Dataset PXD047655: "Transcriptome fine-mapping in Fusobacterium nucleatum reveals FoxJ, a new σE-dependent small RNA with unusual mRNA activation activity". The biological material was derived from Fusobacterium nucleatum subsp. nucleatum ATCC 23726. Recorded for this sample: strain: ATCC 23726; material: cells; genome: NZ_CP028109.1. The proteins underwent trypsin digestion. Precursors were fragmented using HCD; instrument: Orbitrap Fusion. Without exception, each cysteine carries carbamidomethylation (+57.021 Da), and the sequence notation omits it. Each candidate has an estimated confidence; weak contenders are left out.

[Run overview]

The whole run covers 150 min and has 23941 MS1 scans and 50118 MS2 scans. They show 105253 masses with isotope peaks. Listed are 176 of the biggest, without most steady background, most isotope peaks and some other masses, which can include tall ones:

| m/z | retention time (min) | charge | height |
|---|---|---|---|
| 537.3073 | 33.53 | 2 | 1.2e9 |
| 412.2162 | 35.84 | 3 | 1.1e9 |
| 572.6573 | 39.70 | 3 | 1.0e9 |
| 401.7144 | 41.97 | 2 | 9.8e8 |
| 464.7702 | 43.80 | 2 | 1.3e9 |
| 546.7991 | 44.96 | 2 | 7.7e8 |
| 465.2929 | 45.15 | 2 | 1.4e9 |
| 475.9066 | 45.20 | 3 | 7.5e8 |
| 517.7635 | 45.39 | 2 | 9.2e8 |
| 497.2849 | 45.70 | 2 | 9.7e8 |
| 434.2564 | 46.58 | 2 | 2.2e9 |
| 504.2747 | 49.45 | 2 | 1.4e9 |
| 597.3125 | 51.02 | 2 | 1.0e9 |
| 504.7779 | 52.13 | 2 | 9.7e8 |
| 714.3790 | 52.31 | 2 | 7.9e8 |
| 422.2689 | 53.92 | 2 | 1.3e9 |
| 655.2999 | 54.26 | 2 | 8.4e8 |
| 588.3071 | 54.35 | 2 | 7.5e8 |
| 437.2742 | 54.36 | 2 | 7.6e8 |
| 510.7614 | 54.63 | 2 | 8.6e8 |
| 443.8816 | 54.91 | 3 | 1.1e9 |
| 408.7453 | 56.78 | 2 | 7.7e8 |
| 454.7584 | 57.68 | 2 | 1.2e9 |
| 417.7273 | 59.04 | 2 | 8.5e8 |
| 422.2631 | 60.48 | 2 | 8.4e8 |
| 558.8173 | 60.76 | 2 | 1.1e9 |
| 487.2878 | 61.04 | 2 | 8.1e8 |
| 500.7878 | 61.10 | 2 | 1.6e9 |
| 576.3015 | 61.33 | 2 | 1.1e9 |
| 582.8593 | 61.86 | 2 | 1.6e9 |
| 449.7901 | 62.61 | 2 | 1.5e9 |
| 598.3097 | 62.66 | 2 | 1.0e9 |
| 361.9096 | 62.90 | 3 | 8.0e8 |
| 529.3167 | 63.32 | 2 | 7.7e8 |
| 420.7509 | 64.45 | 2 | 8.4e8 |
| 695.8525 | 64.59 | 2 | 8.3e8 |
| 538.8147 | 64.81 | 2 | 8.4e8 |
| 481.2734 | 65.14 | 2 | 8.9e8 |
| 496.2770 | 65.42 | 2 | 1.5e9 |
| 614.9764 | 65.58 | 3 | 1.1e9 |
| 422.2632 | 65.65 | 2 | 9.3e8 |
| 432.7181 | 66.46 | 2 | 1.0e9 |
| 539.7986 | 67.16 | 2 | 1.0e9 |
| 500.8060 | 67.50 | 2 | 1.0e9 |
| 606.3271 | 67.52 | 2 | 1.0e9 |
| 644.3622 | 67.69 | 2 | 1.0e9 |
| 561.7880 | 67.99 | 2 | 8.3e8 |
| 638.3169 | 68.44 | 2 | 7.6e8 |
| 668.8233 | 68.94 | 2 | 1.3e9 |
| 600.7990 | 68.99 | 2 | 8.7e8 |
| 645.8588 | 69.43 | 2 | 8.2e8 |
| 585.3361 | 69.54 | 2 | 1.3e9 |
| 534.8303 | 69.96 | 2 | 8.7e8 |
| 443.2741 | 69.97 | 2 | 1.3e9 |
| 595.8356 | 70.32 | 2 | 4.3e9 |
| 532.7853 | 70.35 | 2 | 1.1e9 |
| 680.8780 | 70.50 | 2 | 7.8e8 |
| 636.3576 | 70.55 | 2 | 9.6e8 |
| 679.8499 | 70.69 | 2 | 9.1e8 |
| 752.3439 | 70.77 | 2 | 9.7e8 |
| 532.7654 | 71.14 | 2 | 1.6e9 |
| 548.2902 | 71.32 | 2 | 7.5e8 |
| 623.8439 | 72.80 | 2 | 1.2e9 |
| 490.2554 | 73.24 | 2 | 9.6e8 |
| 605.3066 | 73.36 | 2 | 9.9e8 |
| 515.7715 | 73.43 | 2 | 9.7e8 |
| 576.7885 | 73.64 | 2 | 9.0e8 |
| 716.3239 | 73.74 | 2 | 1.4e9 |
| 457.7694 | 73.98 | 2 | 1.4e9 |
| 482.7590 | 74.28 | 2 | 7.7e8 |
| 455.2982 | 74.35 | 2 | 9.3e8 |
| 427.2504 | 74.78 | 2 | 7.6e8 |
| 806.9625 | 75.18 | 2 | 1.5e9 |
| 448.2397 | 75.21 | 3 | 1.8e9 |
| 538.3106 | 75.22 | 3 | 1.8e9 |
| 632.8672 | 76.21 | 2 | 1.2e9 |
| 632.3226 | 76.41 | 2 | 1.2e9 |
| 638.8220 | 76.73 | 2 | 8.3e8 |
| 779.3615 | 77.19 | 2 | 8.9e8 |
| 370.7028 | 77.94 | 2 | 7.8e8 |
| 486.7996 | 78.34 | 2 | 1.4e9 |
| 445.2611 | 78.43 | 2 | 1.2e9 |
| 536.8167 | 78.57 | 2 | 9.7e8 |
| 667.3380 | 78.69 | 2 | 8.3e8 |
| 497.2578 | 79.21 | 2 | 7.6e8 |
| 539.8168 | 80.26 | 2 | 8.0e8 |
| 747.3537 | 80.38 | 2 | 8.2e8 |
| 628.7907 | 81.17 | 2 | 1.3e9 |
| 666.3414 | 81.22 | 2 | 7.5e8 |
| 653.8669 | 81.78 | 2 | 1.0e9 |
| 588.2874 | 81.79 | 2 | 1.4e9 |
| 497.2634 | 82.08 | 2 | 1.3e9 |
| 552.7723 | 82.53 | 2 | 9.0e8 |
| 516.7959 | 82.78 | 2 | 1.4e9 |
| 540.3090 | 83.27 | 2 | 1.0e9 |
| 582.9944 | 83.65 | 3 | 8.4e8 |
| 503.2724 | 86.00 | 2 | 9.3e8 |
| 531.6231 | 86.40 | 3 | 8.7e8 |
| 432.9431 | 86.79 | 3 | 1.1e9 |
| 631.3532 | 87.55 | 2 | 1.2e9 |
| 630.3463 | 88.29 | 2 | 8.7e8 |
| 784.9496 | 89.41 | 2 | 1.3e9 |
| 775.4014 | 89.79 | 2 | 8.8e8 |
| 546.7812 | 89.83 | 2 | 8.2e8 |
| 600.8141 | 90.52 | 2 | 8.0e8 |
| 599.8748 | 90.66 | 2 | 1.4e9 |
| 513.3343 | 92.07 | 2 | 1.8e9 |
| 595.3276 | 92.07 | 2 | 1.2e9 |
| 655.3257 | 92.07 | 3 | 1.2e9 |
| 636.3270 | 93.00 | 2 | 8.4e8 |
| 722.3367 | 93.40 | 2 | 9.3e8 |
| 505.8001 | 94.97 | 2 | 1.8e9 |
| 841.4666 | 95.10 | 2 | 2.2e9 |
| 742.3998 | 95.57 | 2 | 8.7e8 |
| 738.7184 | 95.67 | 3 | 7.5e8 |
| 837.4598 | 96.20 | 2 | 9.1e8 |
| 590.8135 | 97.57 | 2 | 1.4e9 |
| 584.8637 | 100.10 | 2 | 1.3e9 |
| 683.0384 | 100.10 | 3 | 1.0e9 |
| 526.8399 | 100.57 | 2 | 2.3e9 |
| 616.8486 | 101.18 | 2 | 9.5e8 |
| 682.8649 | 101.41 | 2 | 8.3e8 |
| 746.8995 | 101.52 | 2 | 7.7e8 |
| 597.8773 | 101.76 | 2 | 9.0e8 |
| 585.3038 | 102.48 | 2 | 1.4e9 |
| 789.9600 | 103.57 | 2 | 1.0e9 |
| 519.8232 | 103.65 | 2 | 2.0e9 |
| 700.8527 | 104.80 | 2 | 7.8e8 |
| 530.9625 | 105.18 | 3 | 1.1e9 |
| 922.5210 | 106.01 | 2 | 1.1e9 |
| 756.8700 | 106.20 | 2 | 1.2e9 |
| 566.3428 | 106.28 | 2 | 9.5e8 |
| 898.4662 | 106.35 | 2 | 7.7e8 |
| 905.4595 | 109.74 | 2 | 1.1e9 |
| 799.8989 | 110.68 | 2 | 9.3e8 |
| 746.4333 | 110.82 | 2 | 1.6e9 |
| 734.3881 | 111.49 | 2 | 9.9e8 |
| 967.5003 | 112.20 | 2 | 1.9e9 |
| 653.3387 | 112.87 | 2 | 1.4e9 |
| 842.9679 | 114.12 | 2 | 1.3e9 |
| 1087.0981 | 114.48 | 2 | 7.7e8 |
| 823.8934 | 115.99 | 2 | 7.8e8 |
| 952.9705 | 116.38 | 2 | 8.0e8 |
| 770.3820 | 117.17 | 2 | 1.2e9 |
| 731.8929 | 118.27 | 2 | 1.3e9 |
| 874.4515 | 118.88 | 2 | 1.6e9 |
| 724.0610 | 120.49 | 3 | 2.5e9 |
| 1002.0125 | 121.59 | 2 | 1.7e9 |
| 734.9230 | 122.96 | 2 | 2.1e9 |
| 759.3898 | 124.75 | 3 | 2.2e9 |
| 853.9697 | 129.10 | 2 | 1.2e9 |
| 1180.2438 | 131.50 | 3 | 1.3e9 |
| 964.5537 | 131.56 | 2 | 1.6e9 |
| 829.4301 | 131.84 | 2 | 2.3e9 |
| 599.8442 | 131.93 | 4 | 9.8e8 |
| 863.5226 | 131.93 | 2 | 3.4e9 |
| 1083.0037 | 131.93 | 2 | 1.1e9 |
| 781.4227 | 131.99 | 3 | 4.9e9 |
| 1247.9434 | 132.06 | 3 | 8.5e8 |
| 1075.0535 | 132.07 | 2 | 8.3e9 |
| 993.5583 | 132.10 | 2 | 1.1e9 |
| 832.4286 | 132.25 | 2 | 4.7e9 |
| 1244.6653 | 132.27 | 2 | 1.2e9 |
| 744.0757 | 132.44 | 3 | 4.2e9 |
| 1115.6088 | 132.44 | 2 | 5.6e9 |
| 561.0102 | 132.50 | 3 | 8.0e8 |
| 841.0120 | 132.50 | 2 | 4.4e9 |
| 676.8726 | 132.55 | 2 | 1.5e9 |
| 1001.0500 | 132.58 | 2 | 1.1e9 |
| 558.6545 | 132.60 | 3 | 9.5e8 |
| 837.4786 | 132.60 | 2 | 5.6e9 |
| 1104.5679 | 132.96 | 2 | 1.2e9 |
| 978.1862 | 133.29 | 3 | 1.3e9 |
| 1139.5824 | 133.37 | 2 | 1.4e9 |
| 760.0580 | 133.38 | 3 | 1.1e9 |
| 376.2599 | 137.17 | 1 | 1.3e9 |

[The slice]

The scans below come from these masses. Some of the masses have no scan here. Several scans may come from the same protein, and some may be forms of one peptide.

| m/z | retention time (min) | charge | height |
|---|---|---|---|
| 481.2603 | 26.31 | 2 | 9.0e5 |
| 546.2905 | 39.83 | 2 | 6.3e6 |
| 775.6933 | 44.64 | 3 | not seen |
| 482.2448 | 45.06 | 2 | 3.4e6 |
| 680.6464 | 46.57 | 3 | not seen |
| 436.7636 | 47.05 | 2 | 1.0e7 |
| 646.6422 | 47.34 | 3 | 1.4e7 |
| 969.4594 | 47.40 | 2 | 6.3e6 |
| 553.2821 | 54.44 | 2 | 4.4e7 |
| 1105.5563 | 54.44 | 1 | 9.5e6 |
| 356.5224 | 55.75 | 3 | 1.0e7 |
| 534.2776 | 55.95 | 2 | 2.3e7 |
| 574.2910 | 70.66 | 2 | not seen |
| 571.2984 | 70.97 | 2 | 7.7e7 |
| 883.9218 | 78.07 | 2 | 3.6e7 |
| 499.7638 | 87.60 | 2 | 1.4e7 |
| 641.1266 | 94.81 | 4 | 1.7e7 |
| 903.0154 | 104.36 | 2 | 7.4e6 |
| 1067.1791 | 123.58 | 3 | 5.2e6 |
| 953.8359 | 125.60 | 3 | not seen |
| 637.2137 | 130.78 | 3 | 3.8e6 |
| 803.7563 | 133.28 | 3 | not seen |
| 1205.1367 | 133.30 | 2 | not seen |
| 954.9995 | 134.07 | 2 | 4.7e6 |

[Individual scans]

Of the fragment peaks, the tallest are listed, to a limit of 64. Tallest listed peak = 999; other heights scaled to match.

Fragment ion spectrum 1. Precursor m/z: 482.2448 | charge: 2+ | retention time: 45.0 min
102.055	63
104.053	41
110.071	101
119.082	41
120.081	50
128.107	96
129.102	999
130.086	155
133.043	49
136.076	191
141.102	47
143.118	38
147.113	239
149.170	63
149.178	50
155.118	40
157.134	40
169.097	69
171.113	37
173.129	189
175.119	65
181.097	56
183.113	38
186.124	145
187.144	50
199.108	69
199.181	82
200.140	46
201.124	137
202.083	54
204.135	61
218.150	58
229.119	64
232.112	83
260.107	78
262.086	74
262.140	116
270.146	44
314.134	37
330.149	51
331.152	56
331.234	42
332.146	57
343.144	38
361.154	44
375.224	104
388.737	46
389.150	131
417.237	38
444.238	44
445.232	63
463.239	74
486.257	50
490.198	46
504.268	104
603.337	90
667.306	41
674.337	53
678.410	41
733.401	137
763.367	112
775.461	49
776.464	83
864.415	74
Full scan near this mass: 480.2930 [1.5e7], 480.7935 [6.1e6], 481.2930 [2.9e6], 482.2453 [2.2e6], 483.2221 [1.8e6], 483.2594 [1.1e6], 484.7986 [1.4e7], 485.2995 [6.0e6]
Peptide call: VTCVEIDK, 99%
Source protein: Ribosomal RNA small subunit methyltransferase A (ksgA, D5RFY6)
Identified fragments: 129.102: y1-H2O; 147.113: y1; 173.129: a2; 130.086: y1-NH3; 201.124: b2; 389.150: int. CVE; 262.140: y2; 763.367: y6; 504.268: y4; 375.224: y3; 603.337: y5; 864.415: y7; 102.055: Imm-E; 486.257: y4-H2O; 133.043: Imm-C(cam); 490.198: int. TCVE; 361.154: b3; 343.144: b3-H2O; 183.113: b2-H2O

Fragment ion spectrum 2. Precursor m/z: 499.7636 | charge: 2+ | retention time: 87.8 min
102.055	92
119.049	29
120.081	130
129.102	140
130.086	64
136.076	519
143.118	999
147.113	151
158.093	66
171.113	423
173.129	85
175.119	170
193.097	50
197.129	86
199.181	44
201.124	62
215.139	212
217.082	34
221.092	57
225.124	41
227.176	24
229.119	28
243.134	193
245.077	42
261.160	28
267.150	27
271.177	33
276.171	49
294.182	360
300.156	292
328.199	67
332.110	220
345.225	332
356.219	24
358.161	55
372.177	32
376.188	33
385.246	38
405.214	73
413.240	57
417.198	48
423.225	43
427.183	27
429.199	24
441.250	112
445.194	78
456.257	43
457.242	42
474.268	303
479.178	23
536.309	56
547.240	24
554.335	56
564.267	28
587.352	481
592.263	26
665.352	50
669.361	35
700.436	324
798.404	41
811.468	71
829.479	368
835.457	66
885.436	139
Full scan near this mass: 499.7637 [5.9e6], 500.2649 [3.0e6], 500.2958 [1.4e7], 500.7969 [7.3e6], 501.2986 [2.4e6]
Peptide call: ISEDLFFK, 99%
Source protein: Ribosomal RNA small subunit methyltransferase A (ksgA, D5RFY6)
Identified fragments: 294.182: y2; 147.113: y1; 129.102: y1-H2O; 885.436: y7; 120.081: Imm-F; 441.250: y3; 102.055: Imm-E; 173.129: a2; 445.194: b4; 130.086: y1-NH3; 201.124: b2; 554.335: y4; 276.171: y2-H2O; 417.198: a4; 798.404: y6; 669.361: y5; 427.183: b4-H2O

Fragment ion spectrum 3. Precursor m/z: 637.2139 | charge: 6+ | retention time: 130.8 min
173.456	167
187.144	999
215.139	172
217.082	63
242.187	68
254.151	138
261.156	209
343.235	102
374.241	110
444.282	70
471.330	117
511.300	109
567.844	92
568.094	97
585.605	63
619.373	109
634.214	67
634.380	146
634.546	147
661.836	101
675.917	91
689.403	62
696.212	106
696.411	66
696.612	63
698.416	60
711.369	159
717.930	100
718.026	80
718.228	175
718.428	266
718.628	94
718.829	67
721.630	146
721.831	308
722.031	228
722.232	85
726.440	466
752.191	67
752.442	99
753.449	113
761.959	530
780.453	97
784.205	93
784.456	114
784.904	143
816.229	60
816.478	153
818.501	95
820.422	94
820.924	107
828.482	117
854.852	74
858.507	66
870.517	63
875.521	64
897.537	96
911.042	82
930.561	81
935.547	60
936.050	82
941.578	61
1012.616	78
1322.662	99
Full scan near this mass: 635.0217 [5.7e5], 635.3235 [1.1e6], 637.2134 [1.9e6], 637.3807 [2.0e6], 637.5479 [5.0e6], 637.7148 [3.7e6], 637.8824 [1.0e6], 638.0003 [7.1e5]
Peptide call: no reliable match

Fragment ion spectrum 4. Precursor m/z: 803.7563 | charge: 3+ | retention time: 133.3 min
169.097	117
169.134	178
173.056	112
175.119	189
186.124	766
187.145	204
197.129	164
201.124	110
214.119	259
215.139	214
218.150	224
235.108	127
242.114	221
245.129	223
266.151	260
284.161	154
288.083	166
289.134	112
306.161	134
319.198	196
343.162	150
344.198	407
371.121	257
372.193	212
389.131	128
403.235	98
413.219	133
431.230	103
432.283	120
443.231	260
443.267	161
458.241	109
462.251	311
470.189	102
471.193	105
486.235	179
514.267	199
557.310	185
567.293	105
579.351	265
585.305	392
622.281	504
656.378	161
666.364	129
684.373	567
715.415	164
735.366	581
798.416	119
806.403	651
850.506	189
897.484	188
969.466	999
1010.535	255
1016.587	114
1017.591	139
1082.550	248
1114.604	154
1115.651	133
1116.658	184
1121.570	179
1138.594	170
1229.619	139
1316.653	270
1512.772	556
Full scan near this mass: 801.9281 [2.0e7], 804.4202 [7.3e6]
Peptide call: NVPGSPFVVPVSFLYALCGVMR, 99%
Source protein: CDP-diacylglycerol--serine O-phosphatidyltransferase (pssA, D5RA33)
Identified fragments: 969.466: y8; 186.124: a2; 806.403: y7; 735.366: y6; 1512.772: y13; 622.281: y5; 344.198: int. PFV; 585.305: int. PGSPFV; 462.251: y4; 1316.653: y11; 266.151: int. PVS-H2O; 214.119: b2; 1082.550: y9; 245.129: int. PF; 242.114: int. PGS; 175.119: y1; 897.484: b9; 486.235: int. PGSPF; 169.134: int. VP-CO; 197.129: int. VP; 443.267: int. PFVV; 284.161: int. PVS; 1229.619: y10; 306.161: y2; 235.108: int. SF; 798.416: b8; 289.134: y2-NH3; 431.230: int. SPFV
Probably co-isolated: QFLAALAMGAEGIQCGTIFLTAK (3+, m/z 804.42): 218.150: y2; 319.198: y3; 432.283: y4; 579.351: y5; 715.415: b7; 850.506: y8; 1010.535: y9; 1138.594: y10

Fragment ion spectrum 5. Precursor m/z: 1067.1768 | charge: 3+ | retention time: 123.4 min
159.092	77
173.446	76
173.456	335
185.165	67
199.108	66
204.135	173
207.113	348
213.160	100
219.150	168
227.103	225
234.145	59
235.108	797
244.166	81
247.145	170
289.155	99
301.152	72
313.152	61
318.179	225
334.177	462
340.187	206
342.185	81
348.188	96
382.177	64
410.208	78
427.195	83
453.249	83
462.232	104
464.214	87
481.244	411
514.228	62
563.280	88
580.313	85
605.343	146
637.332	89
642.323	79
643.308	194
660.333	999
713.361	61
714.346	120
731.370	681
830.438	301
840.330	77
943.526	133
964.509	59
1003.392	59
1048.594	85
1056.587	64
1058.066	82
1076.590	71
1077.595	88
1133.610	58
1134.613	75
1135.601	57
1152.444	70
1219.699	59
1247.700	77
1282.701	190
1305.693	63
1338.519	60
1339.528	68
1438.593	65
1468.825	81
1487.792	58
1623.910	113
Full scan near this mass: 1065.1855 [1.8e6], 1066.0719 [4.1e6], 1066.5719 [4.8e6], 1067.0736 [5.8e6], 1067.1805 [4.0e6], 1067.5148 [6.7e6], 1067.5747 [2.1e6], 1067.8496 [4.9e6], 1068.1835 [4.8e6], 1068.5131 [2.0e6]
Peptide call: YAVFVWNEDTGHYMGFPELLVAPTNNSK, 99%
Source protein: Uncharacterized protein (HMPREF0397_0082, D5RA47)
Identified fragments: 660.333: y6; 235.108: b2; 731.370: y7; 334.177: b3; 481.244: b4; 207.113: a2; 830.438: y8; 227.103: int. PE; 340.187: int. PEL; 643.308: y6-NH3; 1282.701: y12; 247.145: int. VF; 219.150: int. VF-CO; 943.526: y9; 714.346: y7-NH3; 462.232: y4; 213.160: int. LV; 348.188: y3; 563.280: y5; 580.313: b5; 453.249: a4; 427.195: int. PTNN; 642.323: y6-H2O; 159.092: Imm-W; 185.165: int. LV-CO; 199.108: int. PT; 514.228: int. PTNNS; 713.361: y7-H2O; 313.152: int. PTN; 234.145: y2
Probably co-isolated: RSTIFPNFIGLTFGVYNGK (2+, m/z 1066.07): 204.135: y2; 318.179: y3; 605.343: b5; 637.332: y6; 1076.590: b9; 1133.610: b10

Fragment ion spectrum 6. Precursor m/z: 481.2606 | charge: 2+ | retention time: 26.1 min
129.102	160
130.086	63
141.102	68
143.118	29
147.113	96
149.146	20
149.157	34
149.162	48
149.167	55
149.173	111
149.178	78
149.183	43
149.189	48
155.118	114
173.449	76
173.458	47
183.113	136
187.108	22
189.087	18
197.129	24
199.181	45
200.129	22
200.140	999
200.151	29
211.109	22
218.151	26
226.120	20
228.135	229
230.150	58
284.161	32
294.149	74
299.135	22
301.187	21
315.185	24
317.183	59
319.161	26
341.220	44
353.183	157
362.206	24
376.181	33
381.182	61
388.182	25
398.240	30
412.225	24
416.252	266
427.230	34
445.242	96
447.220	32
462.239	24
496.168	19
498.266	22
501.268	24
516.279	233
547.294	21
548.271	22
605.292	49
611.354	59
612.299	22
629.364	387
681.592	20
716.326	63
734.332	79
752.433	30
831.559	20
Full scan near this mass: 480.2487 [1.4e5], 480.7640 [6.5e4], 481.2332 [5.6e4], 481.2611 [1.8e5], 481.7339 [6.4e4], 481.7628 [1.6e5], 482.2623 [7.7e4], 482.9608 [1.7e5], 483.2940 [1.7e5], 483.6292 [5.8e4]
Peptide call: no reliable match

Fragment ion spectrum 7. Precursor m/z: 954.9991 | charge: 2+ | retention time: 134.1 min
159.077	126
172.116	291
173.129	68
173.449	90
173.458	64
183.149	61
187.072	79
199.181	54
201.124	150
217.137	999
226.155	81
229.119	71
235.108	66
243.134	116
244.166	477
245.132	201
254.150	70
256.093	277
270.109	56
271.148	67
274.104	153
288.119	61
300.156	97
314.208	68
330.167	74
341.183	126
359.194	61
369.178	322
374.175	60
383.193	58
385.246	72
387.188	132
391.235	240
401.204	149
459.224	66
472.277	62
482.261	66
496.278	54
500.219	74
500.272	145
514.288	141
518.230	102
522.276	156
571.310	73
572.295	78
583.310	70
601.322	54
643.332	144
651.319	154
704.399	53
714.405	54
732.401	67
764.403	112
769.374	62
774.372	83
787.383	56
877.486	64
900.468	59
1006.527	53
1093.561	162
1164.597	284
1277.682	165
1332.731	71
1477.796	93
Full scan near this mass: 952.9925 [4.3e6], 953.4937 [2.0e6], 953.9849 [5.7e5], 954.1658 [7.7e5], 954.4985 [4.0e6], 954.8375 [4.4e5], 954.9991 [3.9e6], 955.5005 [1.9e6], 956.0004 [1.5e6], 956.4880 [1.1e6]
Peptide call: no confident match
A peptide near this m/z would explain some peaks: MINASLIASEIIEMFPK (2+, m/z 954.01): 244.166: y2; 245.132: b2; 391.235: y3; 522.276: y4; 651.319: y5; 764.403: y6; 877.486: y7; 1006.527: y8; 1093.561: y9; 1164.597: y10; 1277.682: y11; 1477.796: y13

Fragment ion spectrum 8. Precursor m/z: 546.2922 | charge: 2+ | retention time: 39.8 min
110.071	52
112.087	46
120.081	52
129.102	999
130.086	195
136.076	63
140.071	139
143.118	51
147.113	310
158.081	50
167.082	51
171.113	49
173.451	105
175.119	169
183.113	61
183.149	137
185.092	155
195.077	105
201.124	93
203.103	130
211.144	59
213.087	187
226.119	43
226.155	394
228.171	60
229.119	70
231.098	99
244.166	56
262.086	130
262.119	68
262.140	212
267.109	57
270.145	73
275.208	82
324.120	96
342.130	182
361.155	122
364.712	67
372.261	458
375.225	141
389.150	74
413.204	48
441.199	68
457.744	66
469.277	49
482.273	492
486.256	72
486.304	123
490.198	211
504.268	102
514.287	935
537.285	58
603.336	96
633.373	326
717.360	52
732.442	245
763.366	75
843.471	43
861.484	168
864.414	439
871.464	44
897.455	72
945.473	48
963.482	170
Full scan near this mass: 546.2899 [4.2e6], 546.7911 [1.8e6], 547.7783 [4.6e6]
Compared with scan 1, this peptide measures about 128.09 Da heavier. Shared peaks include that scan's y1, y2, y3, y4, y5, y6 and y7.
Peptide call: KVTCVEIDK, 99%
Source protein: Ribosomal RNA small subunit methyltransferase A (ksgA, D5RFY6)
Identified fragments: 129.102: y1-H2O; 864.414: y7; 147.113: y1; 262.140: y2; 490.198: int. TCVE; 130.086: y1-NH3; 963.482: y8; 375.225: y3; 361.155: int. VTC; 504.268: y4; 603.336: y5; 763.366: y6; 389.150: int. CVE; 486.256: y4-H2O; 228.171: b2; 211.144: b2-NH3; 537.285: precursor-H2O++; 717.360: b6; 945.473: b8
Probably co-isolated: ETEVFNPKK (2+, m/z 546.29): 231.098: b2; 275.208: y2; 372.261: y3; 486.304: y4; 633.373: y5; 732.442: y6; 861.484: y7

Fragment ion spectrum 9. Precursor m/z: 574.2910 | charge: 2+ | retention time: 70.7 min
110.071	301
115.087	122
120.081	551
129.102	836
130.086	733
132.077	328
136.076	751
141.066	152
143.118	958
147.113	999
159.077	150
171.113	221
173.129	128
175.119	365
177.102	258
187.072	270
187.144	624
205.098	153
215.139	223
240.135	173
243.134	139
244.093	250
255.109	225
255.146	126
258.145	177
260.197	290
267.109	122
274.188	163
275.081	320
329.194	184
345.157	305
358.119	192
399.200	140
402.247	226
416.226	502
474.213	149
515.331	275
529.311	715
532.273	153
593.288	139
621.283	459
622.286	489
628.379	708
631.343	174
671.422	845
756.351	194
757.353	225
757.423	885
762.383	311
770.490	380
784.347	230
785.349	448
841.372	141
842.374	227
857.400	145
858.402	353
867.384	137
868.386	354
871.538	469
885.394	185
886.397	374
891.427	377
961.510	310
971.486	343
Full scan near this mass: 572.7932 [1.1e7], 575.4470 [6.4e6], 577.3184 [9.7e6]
Peptide call: ADGFEVISGPR, 99%
Source protein: Glyoxalase family protein (gloA2, D5RAF0)
Identified fragments: 757.423: y7; 529.311: y5; 628.379: y6; 120.081: Imm-F; 416.226: y4; 175.119: y1; 858.402: b9-H2O; 961.510: y9; 187.072: b2; 244.093: b3; 329.194: y3; 258.145: int. ISG; 240.135: int. ISG-H2O; 159.077: a2; 399.200: y4-NH3; 255.146: y2-NH3
Probably co-isolated: DRMAFYTLK (2+, m/z 572.79): 147.113: y1; 260.197: y2; 474.213: b4; 621.283: b5; 784.347: b6; 885.394: b7

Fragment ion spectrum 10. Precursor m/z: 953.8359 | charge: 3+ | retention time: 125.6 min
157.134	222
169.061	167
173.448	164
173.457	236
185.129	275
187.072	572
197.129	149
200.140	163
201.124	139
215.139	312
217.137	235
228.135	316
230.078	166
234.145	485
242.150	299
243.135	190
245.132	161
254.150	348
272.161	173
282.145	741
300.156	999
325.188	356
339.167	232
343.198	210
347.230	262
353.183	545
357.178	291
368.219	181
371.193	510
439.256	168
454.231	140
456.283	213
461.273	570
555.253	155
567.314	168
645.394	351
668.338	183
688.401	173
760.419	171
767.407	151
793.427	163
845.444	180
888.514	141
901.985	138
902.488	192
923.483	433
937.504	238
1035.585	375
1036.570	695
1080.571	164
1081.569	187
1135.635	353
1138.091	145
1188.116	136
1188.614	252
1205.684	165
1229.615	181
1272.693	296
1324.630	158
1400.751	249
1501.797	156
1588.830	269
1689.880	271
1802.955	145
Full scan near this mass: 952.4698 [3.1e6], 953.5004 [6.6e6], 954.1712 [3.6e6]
Peptide call: none found
A peptide near this m/z would explain some peaks: EGLALTNGTQALTSTGAHVLYDAINLSK (3+, m/z 953.50): 187.072: b2; 234.145: y2; 300.156: b3; 347.230: y3; 371.193: b4; 461.273: y4; 645.394: y6; 760.419: y7; 923.483: y8; 1036.570: y9; 1135.635: y10; 1272.693: y11; 1400.751: y13; 1501.797: y14; 1588.830: y15; 1689.880: y16; 1802.955: y17

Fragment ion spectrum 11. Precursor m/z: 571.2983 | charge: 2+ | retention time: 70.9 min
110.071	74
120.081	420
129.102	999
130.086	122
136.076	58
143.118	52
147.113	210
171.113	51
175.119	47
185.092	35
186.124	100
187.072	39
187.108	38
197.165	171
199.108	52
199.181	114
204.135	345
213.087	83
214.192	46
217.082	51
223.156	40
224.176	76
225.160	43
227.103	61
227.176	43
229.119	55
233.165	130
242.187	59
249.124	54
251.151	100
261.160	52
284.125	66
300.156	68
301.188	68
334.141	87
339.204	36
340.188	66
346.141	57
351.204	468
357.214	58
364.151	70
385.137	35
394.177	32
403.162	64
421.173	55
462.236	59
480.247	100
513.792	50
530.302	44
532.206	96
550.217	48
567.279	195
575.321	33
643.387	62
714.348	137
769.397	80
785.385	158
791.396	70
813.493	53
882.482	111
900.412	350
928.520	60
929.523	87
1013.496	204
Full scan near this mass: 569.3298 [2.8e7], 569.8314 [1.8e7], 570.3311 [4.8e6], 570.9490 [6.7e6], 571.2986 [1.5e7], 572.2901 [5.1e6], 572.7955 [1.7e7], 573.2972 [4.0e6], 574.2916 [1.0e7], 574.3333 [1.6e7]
Peptide call: KLDAFSEFGK, 99%
Source protein: CDP-diacylglycerol--serine O-phosphatidyltransferase (pssA, D5RA33)
Identified fragments: 129.102: y1-H2O; 351.204: y3; 120.081: Imm-F; 900.412: y8; 204.135: y2; 147.113: y1; 1013.496: y9; 567.279: y5; 785.385: y7; 714.348: y6; 130.086: y1-NH3; 186.124: y2-H2O; 480.247: y4; 334.141: int. DAF; 224.176: b2-H2O; 791.396: b7; 364.151: int. FSE; 300.156: int. LDA; 340.188: b3-NH3; 242.187: b2; 462.236: y4-H2O; 357.214: b3; 346.141: int. FSE-H2O; 421.173: int. DAFS; 229.119: int. LD; 217.082: int. SE; 214.192: a2; 225.160: b2-NH3; 187.072: int. DA; 187.108: y2-NH3; 339.204: b3-H2O; 575.321: b5

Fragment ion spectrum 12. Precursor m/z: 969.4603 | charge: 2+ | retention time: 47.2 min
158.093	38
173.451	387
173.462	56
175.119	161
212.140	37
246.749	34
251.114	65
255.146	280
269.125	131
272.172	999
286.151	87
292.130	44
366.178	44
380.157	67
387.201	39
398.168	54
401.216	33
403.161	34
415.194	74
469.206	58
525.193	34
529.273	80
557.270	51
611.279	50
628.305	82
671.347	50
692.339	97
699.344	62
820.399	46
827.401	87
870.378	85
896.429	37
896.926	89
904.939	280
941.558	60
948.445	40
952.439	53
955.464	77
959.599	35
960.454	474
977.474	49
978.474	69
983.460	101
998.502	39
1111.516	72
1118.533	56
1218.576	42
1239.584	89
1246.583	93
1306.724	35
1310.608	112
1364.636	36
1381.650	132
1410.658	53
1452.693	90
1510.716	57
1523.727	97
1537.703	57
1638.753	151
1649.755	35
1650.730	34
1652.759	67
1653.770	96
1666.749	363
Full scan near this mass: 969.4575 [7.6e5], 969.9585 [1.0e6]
Peptide call: EREAAAAQQYQYQEPR, 99%
Source protein: Uncharacterized protein (HMPREF0397_0082, D5RA47)
Identified fragments: 272.172: y2; 960.454: precursor-H2O++; 1666.749: b14; 904.939: y15++; 255.146: y2-NH3; 175.119: y1; 1638.753: a14; 1381.650: y11; 269.125: b2-NH3; 1310.608: y10; 983.460: y7; 1523.727: y13; 692.339: y5; 1653.770: y14 M+1; 1246.583: b11; 1452.693: y12; 1239.584: y9; 827.401: b8; 286.151: b2; 628.305: b6; 529.273: y4; 955.464: b9; 415.194: b3; 1111.516: y8; 1652.759: y14; 699.344: b7; 469.206: b4-NH3; 1537.703: b13; 1118.533: b10; 398.168: b3-NH3; 557.270: b5; 671.347: a7; 611.279: b6-NH3; 820.399: y6; 292.130: int. QY; 387.201: a3; 158.093: y1-NH3; 896.429: y15-NH3++; 1364.636: y11-NH3; 401.216: y3

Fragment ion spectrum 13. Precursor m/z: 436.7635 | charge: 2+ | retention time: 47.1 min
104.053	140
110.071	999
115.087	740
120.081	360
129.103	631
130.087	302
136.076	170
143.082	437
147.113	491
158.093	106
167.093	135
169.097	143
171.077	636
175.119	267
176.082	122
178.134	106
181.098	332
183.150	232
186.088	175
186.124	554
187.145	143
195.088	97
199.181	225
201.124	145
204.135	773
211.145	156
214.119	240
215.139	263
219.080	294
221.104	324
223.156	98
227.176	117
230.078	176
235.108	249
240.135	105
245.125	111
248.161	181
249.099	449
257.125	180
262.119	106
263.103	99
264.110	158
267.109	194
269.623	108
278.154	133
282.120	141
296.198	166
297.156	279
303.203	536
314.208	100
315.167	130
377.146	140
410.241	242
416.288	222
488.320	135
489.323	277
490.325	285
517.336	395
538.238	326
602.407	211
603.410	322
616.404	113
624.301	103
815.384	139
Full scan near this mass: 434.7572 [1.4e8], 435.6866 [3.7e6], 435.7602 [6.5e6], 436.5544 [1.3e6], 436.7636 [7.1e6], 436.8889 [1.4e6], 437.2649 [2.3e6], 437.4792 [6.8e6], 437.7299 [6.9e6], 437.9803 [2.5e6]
Peptide call: AANVTLVGK, 99%
Source protein: BMC domain protein (HMPREF0397_1820, D5RF34)
Identified fragments: 204.135: y2; 115.087: a2; 129.103: y1-H2O; 186.124: y2-H2O; 303.203: y3; 147.113: y1; 143.082: b2; 517.336: y5; 130.087: y1-NH3; 297.156: int. NVT-H2O; 416.288: y4; 257.125: b3; 296.198: int. VTL-H2O; 315.167: int. NVT; 616.404: y6; 314.208: int. VTL

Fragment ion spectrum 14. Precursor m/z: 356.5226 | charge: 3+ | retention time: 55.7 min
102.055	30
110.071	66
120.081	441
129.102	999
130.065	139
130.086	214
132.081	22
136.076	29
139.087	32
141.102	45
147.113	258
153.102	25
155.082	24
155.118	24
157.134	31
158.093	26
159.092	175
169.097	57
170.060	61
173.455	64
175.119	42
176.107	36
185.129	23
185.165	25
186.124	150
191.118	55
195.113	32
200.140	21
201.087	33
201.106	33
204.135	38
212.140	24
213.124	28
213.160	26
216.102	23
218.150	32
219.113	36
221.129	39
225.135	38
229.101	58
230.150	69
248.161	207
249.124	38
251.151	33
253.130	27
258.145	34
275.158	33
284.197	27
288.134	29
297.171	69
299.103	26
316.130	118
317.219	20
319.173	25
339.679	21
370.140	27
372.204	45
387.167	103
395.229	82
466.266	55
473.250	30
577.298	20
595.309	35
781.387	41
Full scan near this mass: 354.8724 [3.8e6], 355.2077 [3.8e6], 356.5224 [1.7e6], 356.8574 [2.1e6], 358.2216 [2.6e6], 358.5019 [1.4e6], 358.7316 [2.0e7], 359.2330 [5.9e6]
Peptide call: TGKWEAFTK, 99%
Source protein: Uncharacterized protein (HMPREF0397_0082, D5RA47)
Identified fragments: 129.102: y1-H2O; 120.081: Imm-F; 147.113: y1; 130.086: y1-NH3; 248.161: y2; 159.092: Imm-W; 387.167: int. WEA; 395.229: y3; 230.150: y2-H2O; 466.266: y4; 372.204: int. GKW; 781.387: y6; 595.309: y5; 473.250: b4; 102.055: Imm-E; 577.298: y5-H2O

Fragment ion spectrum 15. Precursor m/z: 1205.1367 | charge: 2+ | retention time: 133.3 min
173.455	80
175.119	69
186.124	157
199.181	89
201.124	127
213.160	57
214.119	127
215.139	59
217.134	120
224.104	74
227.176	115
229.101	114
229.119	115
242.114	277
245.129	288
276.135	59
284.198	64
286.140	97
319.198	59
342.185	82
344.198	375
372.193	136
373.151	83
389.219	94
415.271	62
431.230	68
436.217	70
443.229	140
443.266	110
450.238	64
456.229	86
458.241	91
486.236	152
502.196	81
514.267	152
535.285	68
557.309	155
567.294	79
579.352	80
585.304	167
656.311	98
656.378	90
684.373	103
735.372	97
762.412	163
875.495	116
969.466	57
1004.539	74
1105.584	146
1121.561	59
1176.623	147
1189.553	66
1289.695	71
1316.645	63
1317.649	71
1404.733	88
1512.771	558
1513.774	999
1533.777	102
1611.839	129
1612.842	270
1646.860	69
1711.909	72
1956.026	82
The same neutral mass as scan 4, at another charge and at about the same time. Recurring here: scan 4's b2, y1, y6, y8, y11 and y13.
Peptide call: NVPGSPFVVPVSFLYALCGVMR, 90%
Source protein: CDP-diacylglycerol--serine O-phosphatidyltransferase (pssA, D5RA33)
Identified fragments: 1513.774: y13 M+1; 1512.771: y13; 186.124: a2; 1611.839: y14; 214.119: b2; 735.372: y6; 1317.649: y11 M+1; 175.119: y1; 1316.645: y11; 969.466: y8

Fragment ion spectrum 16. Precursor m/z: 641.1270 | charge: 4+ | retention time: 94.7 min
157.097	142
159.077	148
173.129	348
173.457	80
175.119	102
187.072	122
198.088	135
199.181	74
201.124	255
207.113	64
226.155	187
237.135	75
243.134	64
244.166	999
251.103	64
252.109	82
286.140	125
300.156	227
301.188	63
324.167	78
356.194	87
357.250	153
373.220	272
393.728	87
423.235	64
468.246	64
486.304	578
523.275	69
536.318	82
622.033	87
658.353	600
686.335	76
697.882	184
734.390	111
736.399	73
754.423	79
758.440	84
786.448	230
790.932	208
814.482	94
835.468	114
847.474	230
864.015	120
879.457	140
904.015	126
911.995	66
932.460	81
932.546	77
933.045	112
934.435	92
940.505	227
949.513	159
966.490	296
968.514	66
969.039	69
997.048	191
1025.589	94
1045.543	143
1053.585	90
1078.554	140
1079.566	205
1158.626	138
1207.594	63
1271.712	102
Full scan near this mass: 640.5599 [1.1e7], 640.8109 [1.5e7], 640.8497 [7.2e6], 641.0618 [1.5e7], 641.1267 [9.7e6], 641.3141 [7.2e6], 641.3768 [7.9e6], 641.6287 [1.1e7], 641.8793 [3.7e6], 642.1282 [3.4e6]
Peptide call: VGELISVHVIPRPHSEVELILPK, 90%
Source protein: BMC domain protein (HMPREF0397_1820, D5RF34)
Identified fragments: 244.166: y2; 300.156: int. GEL; 226.155: y2-H2O; 357.250: y3; 157.097: b2; 286.140: b3; 864.015: y15++; 835.468: b8; 933.045: y16++ M+1; 1025.589: y18++; 814.482: y14++; 622.033: y16+++; 324.167: int. SVH; 932.546: y16++; 423.235: int. SVHV
Probably co-isolated: GTGILNHSFFDYEEYKGDIPTR (4+, m/z 640.56): 159.077: b2; 175.119: y1; 373.220: y3; 486.304: y4; 658.353: y6; 786.448: y7; 949.513: y8; 1078.554: y9; 1207.594: y10

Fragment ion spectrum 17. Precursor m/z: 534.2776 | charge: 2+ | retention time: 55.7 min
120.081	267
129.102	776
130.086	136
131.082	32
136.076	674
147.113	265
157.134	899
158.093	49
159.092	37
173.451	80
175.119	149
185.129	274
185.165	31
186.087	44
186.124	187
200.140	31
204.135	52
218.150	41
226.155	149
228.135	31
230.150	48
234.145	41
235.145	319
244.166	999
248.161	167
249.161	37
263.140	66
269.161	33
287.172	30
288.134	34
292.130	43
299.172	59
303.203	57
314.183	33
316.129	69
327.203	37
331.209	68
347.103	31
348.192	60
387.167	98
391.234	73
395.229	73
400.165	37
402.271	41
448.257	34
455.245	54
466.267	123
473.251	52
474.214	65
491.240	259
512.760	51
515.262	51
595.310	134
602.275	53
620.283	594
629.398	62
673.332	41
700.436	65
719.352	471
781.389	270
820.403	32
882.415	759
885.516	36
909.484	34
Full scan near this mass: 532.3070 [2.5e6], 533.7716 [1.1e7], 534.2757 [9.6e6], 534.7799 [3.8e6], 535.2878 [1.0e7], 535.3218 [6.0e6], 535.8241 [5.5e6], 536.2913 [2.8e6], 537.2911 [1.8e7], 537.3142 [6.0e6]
The same neutral mass as scan 14, in a different charge state and at about the same time. Shared peaks include that scan's b4, y1, y2, y3, y4, y5 and y6.
Peptide call: TGKWEAFTK, 99%
Source protein: Uncharacterized protein (HMPREF0397_0082, D5RA47)
Identified fragments: 129.102: y1-H2O; 781.389: y6; 120.081: Imm-F; 147.113: y1; 248.161: y2; 130.086: y1-NH3; 595.310: y5; 466.267: y4; 395.229: y3; 455.245: y7++; 473.251: b4; 230.150: y2-H2O; 673.332: b6; 159.092: Imm-W; 909.484: y7; 448.257: y4-H2O; 269.161: b3-H2O; 820.403: b7; 131.082: a2; 287.172: b3

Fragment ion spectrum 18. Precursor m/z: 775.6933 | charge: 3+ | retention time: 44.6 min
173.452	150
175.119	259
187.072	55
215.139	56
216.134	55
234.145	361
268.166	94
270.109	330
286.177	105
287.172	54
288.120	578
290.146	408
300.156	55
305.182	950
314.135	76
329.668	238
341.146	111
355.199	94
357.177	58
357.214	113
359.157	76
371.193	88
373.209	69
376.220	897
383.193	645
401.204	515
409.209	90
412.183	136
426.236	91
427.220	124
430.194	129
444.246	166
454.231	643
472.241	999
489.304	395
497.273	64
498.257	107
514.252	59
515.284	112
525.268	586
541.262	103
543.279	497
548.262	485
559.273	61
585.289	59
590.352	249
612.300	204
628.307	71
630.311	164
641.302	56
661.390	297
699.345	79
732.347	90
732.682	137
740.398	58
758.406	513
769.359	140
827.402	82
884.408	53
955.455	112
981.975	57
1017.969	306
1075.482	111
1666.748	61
Peptide call: EREAAAAQQYQYQEPRDDR with an M+1 precursor, 90%
Source protein: Uncharacterized protein (HMPREF0397_0082, D5RA47)
Identified fragments: 290.146: y2; 1017.969: b17++; 175.119: y1; 329.668: y5++; 769.359: b13++; 732.682: y18+++ M+1; 955.455: b9; 1075.482: b18++; 732.347: y18+++; 827.402: b8; 699.345: b7; 628.307: b6; 1666.748: b14; 641.302: y5-NH3; 884.408: y14++

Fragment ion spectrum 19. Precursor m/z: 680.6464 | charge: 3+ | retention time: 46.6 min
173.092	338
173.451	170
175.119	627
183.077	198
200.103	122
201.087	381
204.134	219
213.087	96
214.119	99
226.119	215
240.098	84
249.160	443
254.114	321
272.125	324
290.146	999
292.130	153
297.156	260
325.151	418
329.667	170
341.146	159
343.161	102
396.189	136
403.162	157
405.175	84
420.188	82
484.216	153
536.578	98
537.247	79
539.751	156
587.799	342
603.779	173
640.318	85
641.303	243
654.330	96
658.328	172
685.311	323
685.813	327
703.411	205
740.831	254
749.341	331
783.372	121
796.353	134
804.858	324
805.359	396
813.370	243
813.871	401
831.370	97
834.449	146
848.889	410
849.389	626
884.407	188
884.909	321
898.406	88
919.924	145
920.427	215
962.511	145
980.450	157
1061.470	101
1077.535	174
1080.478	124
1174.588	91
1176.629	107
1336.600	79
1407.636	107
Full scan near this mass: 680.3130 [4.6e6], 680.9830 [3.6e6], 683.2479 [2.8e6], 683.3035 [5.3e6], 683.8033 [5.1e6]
Peptide call: EAAAAQQYQYQEPRDDR with an M+1 precursor, 99%
Source protein: Uncharacterized protein (HMPREF0397_0082, D5RA47)
Identified fragments: 290.146: y2; 175.119: y1; 849.389: y13++ M+1; 325.151: b4-H2O; 848.889: y13++; 813.871: y12++ M+1; 805.359: y12-NH3++ M+1; 201.087: b2; 173.092: a2; 749.341: y11++; 685.813: y10++ M+1; 272.125: b3; 804.858: y12-NH3++; 685.311: y10++; 254.114: b3-H2O; 884.909: y14++ M+1; 740.831: y11-NH3++; 641.303: y5-NH3; 813.370: y12++; 920.427: y15++ M+1; 183.077: b2-H2O; 884.407: y14++; 603.779: y9++; 658.328: y5; 329.667: y5++; 539.751: y8++; 484.216: int. PRDD; 292.130: int. QY; 919.924: y15++; 396.189: b5-H2O; 200.103: int. AQ; 343.161: b4; 1061.470: y8-NH3; 214.119: int. AAA; 898.406: y7-NH3; 640.318: y5-H2O; 405.175: y3; 420.188: int. QQY

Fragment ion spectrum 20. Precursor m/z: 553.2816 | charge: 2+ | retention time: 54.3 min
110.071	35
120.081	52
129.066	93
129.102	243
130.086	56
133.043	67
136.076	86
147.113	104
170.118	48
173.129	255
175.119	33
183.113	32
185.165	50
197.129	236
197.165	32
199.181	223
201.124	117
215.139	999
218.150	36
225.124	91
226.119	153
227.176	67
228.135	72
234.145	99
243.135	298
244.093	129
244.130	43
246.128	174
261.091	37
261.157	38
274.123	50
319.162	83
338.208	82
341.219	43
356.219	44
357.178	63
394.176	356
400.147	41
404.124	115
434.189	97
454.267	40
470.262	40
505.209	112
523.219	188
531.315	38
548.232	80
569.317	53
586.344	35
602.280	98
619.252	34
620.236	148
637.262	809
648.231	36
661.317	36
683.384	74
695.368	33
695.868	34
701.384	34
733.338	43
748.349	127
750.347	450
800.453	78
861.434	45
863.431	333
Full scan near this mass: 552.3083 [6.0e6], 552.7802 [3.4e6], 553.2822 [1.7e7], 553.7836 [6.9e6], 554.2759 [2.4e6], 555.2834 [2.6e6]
Peptide call: EILINECSK, 99%
Source protein: Uncharacterized protein (HMPREF0397_0082, D5RA47)
Identified fragments: 215.139: a2; 637.262: y5; 750.347: y6; 394.176: y3; 863.431: y7; 243.135: b2; 129.102: y1-H2O; 199.181: int. IL-CO; 523.219: y4; 620.236: y5-NH3; 244.093: int. NE; 404.124: int. NEC; 505.209: y4-H2O; 147.113: y1; 234.145: y2; 225.124: b2-H2O; 338.208: b3-H2O; 228.135: int. IN; 227.176: int. IL; 133.043: Imm-C(cam); 357.178: int. INE; 130.086: y1-NH3; 356.219: b3; 341.219: int. LIN; 470.262: int. LINE; 619.252: y5-H2O; 695.368: b6-NH3

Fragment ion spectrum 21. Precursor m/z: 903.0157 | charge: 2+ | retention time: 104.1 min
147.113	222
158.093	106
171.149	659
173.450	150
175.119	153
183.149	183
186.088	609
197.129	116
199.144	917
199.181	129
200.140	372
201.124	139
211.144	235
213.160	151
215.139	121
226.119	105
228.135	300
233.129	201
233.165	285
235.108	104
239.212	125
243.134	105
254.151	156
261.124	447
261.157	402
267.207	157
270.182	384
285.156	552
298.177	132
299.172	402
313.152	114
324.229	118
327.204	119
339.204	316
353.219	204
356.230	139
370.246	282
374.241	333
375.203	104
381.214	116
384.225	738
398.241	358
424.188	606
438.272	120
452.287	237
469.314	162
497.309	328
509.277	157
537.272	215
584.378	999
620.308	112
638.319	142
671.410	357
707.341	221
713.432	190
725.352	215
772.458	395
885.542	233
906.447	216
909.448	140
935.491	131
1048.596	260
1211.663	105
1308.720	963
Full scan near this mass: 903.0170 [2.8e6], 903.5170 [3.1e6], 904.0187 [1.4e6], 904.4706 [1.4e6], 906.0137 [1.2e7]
Peptide call: VVANIPYYITSPIINK, 99%
Source protein: Ribosomal RNA small subunit methyltransferase A (ksgA, D5RFY6)
Identified fragments: 584.378: y5; 1308.720: y11; 199.144: b2; 384.225: b4; 171.149: a2; 186.088: int. AN; 424.188: int. PYY; 285.156: int. VAN; 261.124: int. PY; 299.172: int. ANI; 261.157: y2; 772.458: y7; 270.182: b3; 200.140: int. NI-CO; 398.241: int. VANI; 671.410: y6; 374.241: y3; 497.309: b5; 228.135: int. NI; 1048.596: y9; 211.144: int. IP; 885.542: y8; 147.113: y1; 725.352: int. PYYITS; 537.272: int. IPYY; 233.129: int. PY-CO; 183.149: int. IP-CO; 469.314: y4-H2O; 638.319: int. PYYIT; 356.230: y3-H2O; 298.177: int. SPI; 215.139: int. IT; 438.272: int. PIIN; 324.229: int. PII; 197.129: int. IT-H2O; 158.093: int. AN-CO; 1211.663: y10

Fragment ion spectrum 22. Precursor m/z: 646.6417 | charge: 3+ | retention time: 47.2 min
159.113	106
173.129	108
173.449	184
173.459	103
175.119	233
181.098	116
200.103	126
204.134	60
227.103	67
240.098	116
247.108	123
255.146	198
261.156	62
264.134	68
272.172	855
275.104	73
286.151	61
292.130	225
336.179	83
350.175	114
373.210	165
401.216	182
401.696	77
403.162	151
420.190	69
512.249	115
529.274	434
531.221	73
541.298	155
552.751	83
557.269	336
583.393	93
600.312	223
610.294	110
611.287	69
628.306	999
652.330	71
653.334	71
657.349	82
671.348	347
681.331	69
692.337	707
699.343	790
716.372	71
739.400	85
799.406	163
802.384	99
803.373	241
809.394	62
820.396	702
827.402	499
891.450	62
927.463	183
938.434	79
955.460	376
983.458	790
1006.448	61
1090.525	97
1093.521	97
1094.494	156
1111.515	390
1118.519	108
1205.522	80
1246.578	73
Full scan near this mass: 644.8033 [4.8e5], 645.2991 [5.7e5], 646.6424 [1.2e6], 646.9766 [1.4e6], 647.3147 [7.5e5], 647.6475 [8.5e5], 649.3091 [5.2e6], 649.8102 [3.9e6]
Same neutral mass as scan 12, at another charge and at about the same time. The peaks in common include scan 12's y1, y2, y3, y4, y5, y6, y7 and y8.
Peptide call: EREAAAAQQYQYQEPR, 99%
Source protein: Uncharacterized protein (HMPREF0397_0082, D5RA47)
Identified fragments: 628.306: b6; 272.172: y2; 699.343: b7; 983.458: y7; 692.337: y5; 820.396: y6; 827.402: b8; 529.274: y4; 1111.515: y8; 955.460: b9; 671.348: a7; 557.269: b5; 803.373: y6-NH3; 175.119: y1; 292.130: int. QY; 600.312: a6; 255.146: y2-NH3; 927.463: a9; 401.216: y3; 799.406: a8; 1094.494: y8-NH3; 200.103: int. AQ; 512.249: y4-NH3; 350.175: b7++; 610.294: b6-H2O; 1118.519: b10; 802.384: y6-H2O; 1090.525: a10; 938.434: b9-NH3; 401.696: y6-H2O++; 1246.578: b11; 420.190: int. QQY; 681.331: b7-H2O; 264.134: int. QY-CO; 227.103: int. EP; 809.394: b8-H2O; 286.151: b2

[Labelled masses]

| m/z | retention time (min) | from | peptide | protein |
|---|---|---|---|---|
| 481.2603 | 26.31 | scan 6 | unlabelled | - |
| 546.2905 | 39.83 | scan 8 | KVTCVEIDK | ksgA |
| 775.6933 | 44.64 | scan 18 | EREAAAAQQYQYQEPRDDR with an M+1 precursor | Uncharacterized protein (D5RA47) |
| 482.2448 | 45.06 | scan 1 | VTCVEIDK | ksgA |
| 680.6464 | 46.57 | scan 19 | EAAAAQQYQYQEPRDDR with an M+1 precursor | Uncharacterized protein (D5RA47) |
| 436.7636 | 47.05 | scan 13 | AANVTLVGK | BMC domain protein (D5RF34) |
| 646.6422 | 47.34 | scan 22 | EREAAAAQQYQYQEPR | Uncharacterized protein (D5RA47) |
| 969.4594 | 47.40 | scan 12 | EREAAAAQQYQYQEPR | Uncharacterized protein (D5RA47) |
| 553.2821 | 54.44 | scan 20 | EILINECSK | Uncharacterized protein (D5RA47) |
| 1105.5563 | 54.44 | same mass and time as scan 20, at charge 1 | EILINECSK | Uncharacterized protein (D5RA47) |
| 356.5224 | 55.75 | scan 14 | TGKWEAFTK | Uncharacterized protein (D5RA47) |
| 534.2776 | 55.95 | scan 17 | TGKWEAFTK | Uncharacterized protein (D5RA47) |
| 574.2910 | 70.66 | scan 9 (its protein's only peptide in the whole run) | ADGFEVISGPR | gloA2 (rests on one peptide) |
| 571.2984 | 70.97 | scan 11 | KLDAFSEFGK | pssA |
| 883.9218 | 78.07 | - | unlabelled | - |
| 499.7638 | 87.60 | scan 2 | ISEDLFFK | ksgA |
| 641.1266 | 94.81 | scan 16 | VGELISVHVIPRPHSEVELILPK | BMC domain protein (D5RF34) |
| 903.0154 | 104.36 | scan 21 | VVANIPYYITSPIINK | ksgA |
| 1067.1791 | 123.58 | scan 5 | YAVFVWNEDTGHYMGFPELLVAPTNNSK | Uncharacterized protein (D5RA47) |
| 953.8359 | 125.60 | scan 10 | unlabelled | - |
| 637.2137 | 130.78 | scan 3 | unlabelled | - |
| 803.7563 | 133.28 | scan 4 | NVPGSPFVVPVSFLYALCGVMR | pssA |
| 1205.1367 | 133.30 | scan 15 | NVPGSPFVVPVSFLYALCGVMR | pssA |
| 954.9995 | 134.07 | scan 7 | unlabelled | - |

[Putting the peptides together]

- Scans 1, 2, 8 and 21: 4 peptides of Ribosomal RNA small subunit methyltransferase A (ksgA, D5RFY6). These scans cover residues 56-64, 102-117 and 197-204 of its 264 residues.
- Scans 4, 11 and 15: 2 peptides of CDP-diacylglycerol--serine O-phosphatidyltransferase (pssA, D5RA33). These scans cover residues 68-77 and 103-124 of its 276 residues.
- Scans 5, 12, 14, 17, 18, 19, 20 and 22: 6 peptides of Uncharacterized protein (HMPREF0397_0082, D5RA47). These scans cover residues 52-70, 75-102, 149-157 and 166-174 of its 185 residues.
- Scans 13 and 16: 2 peptides of BMC domain protein (HMPREF0397_1820, D5RF34). These scans cover residues 31-39 and 72-94 of its 97 residues.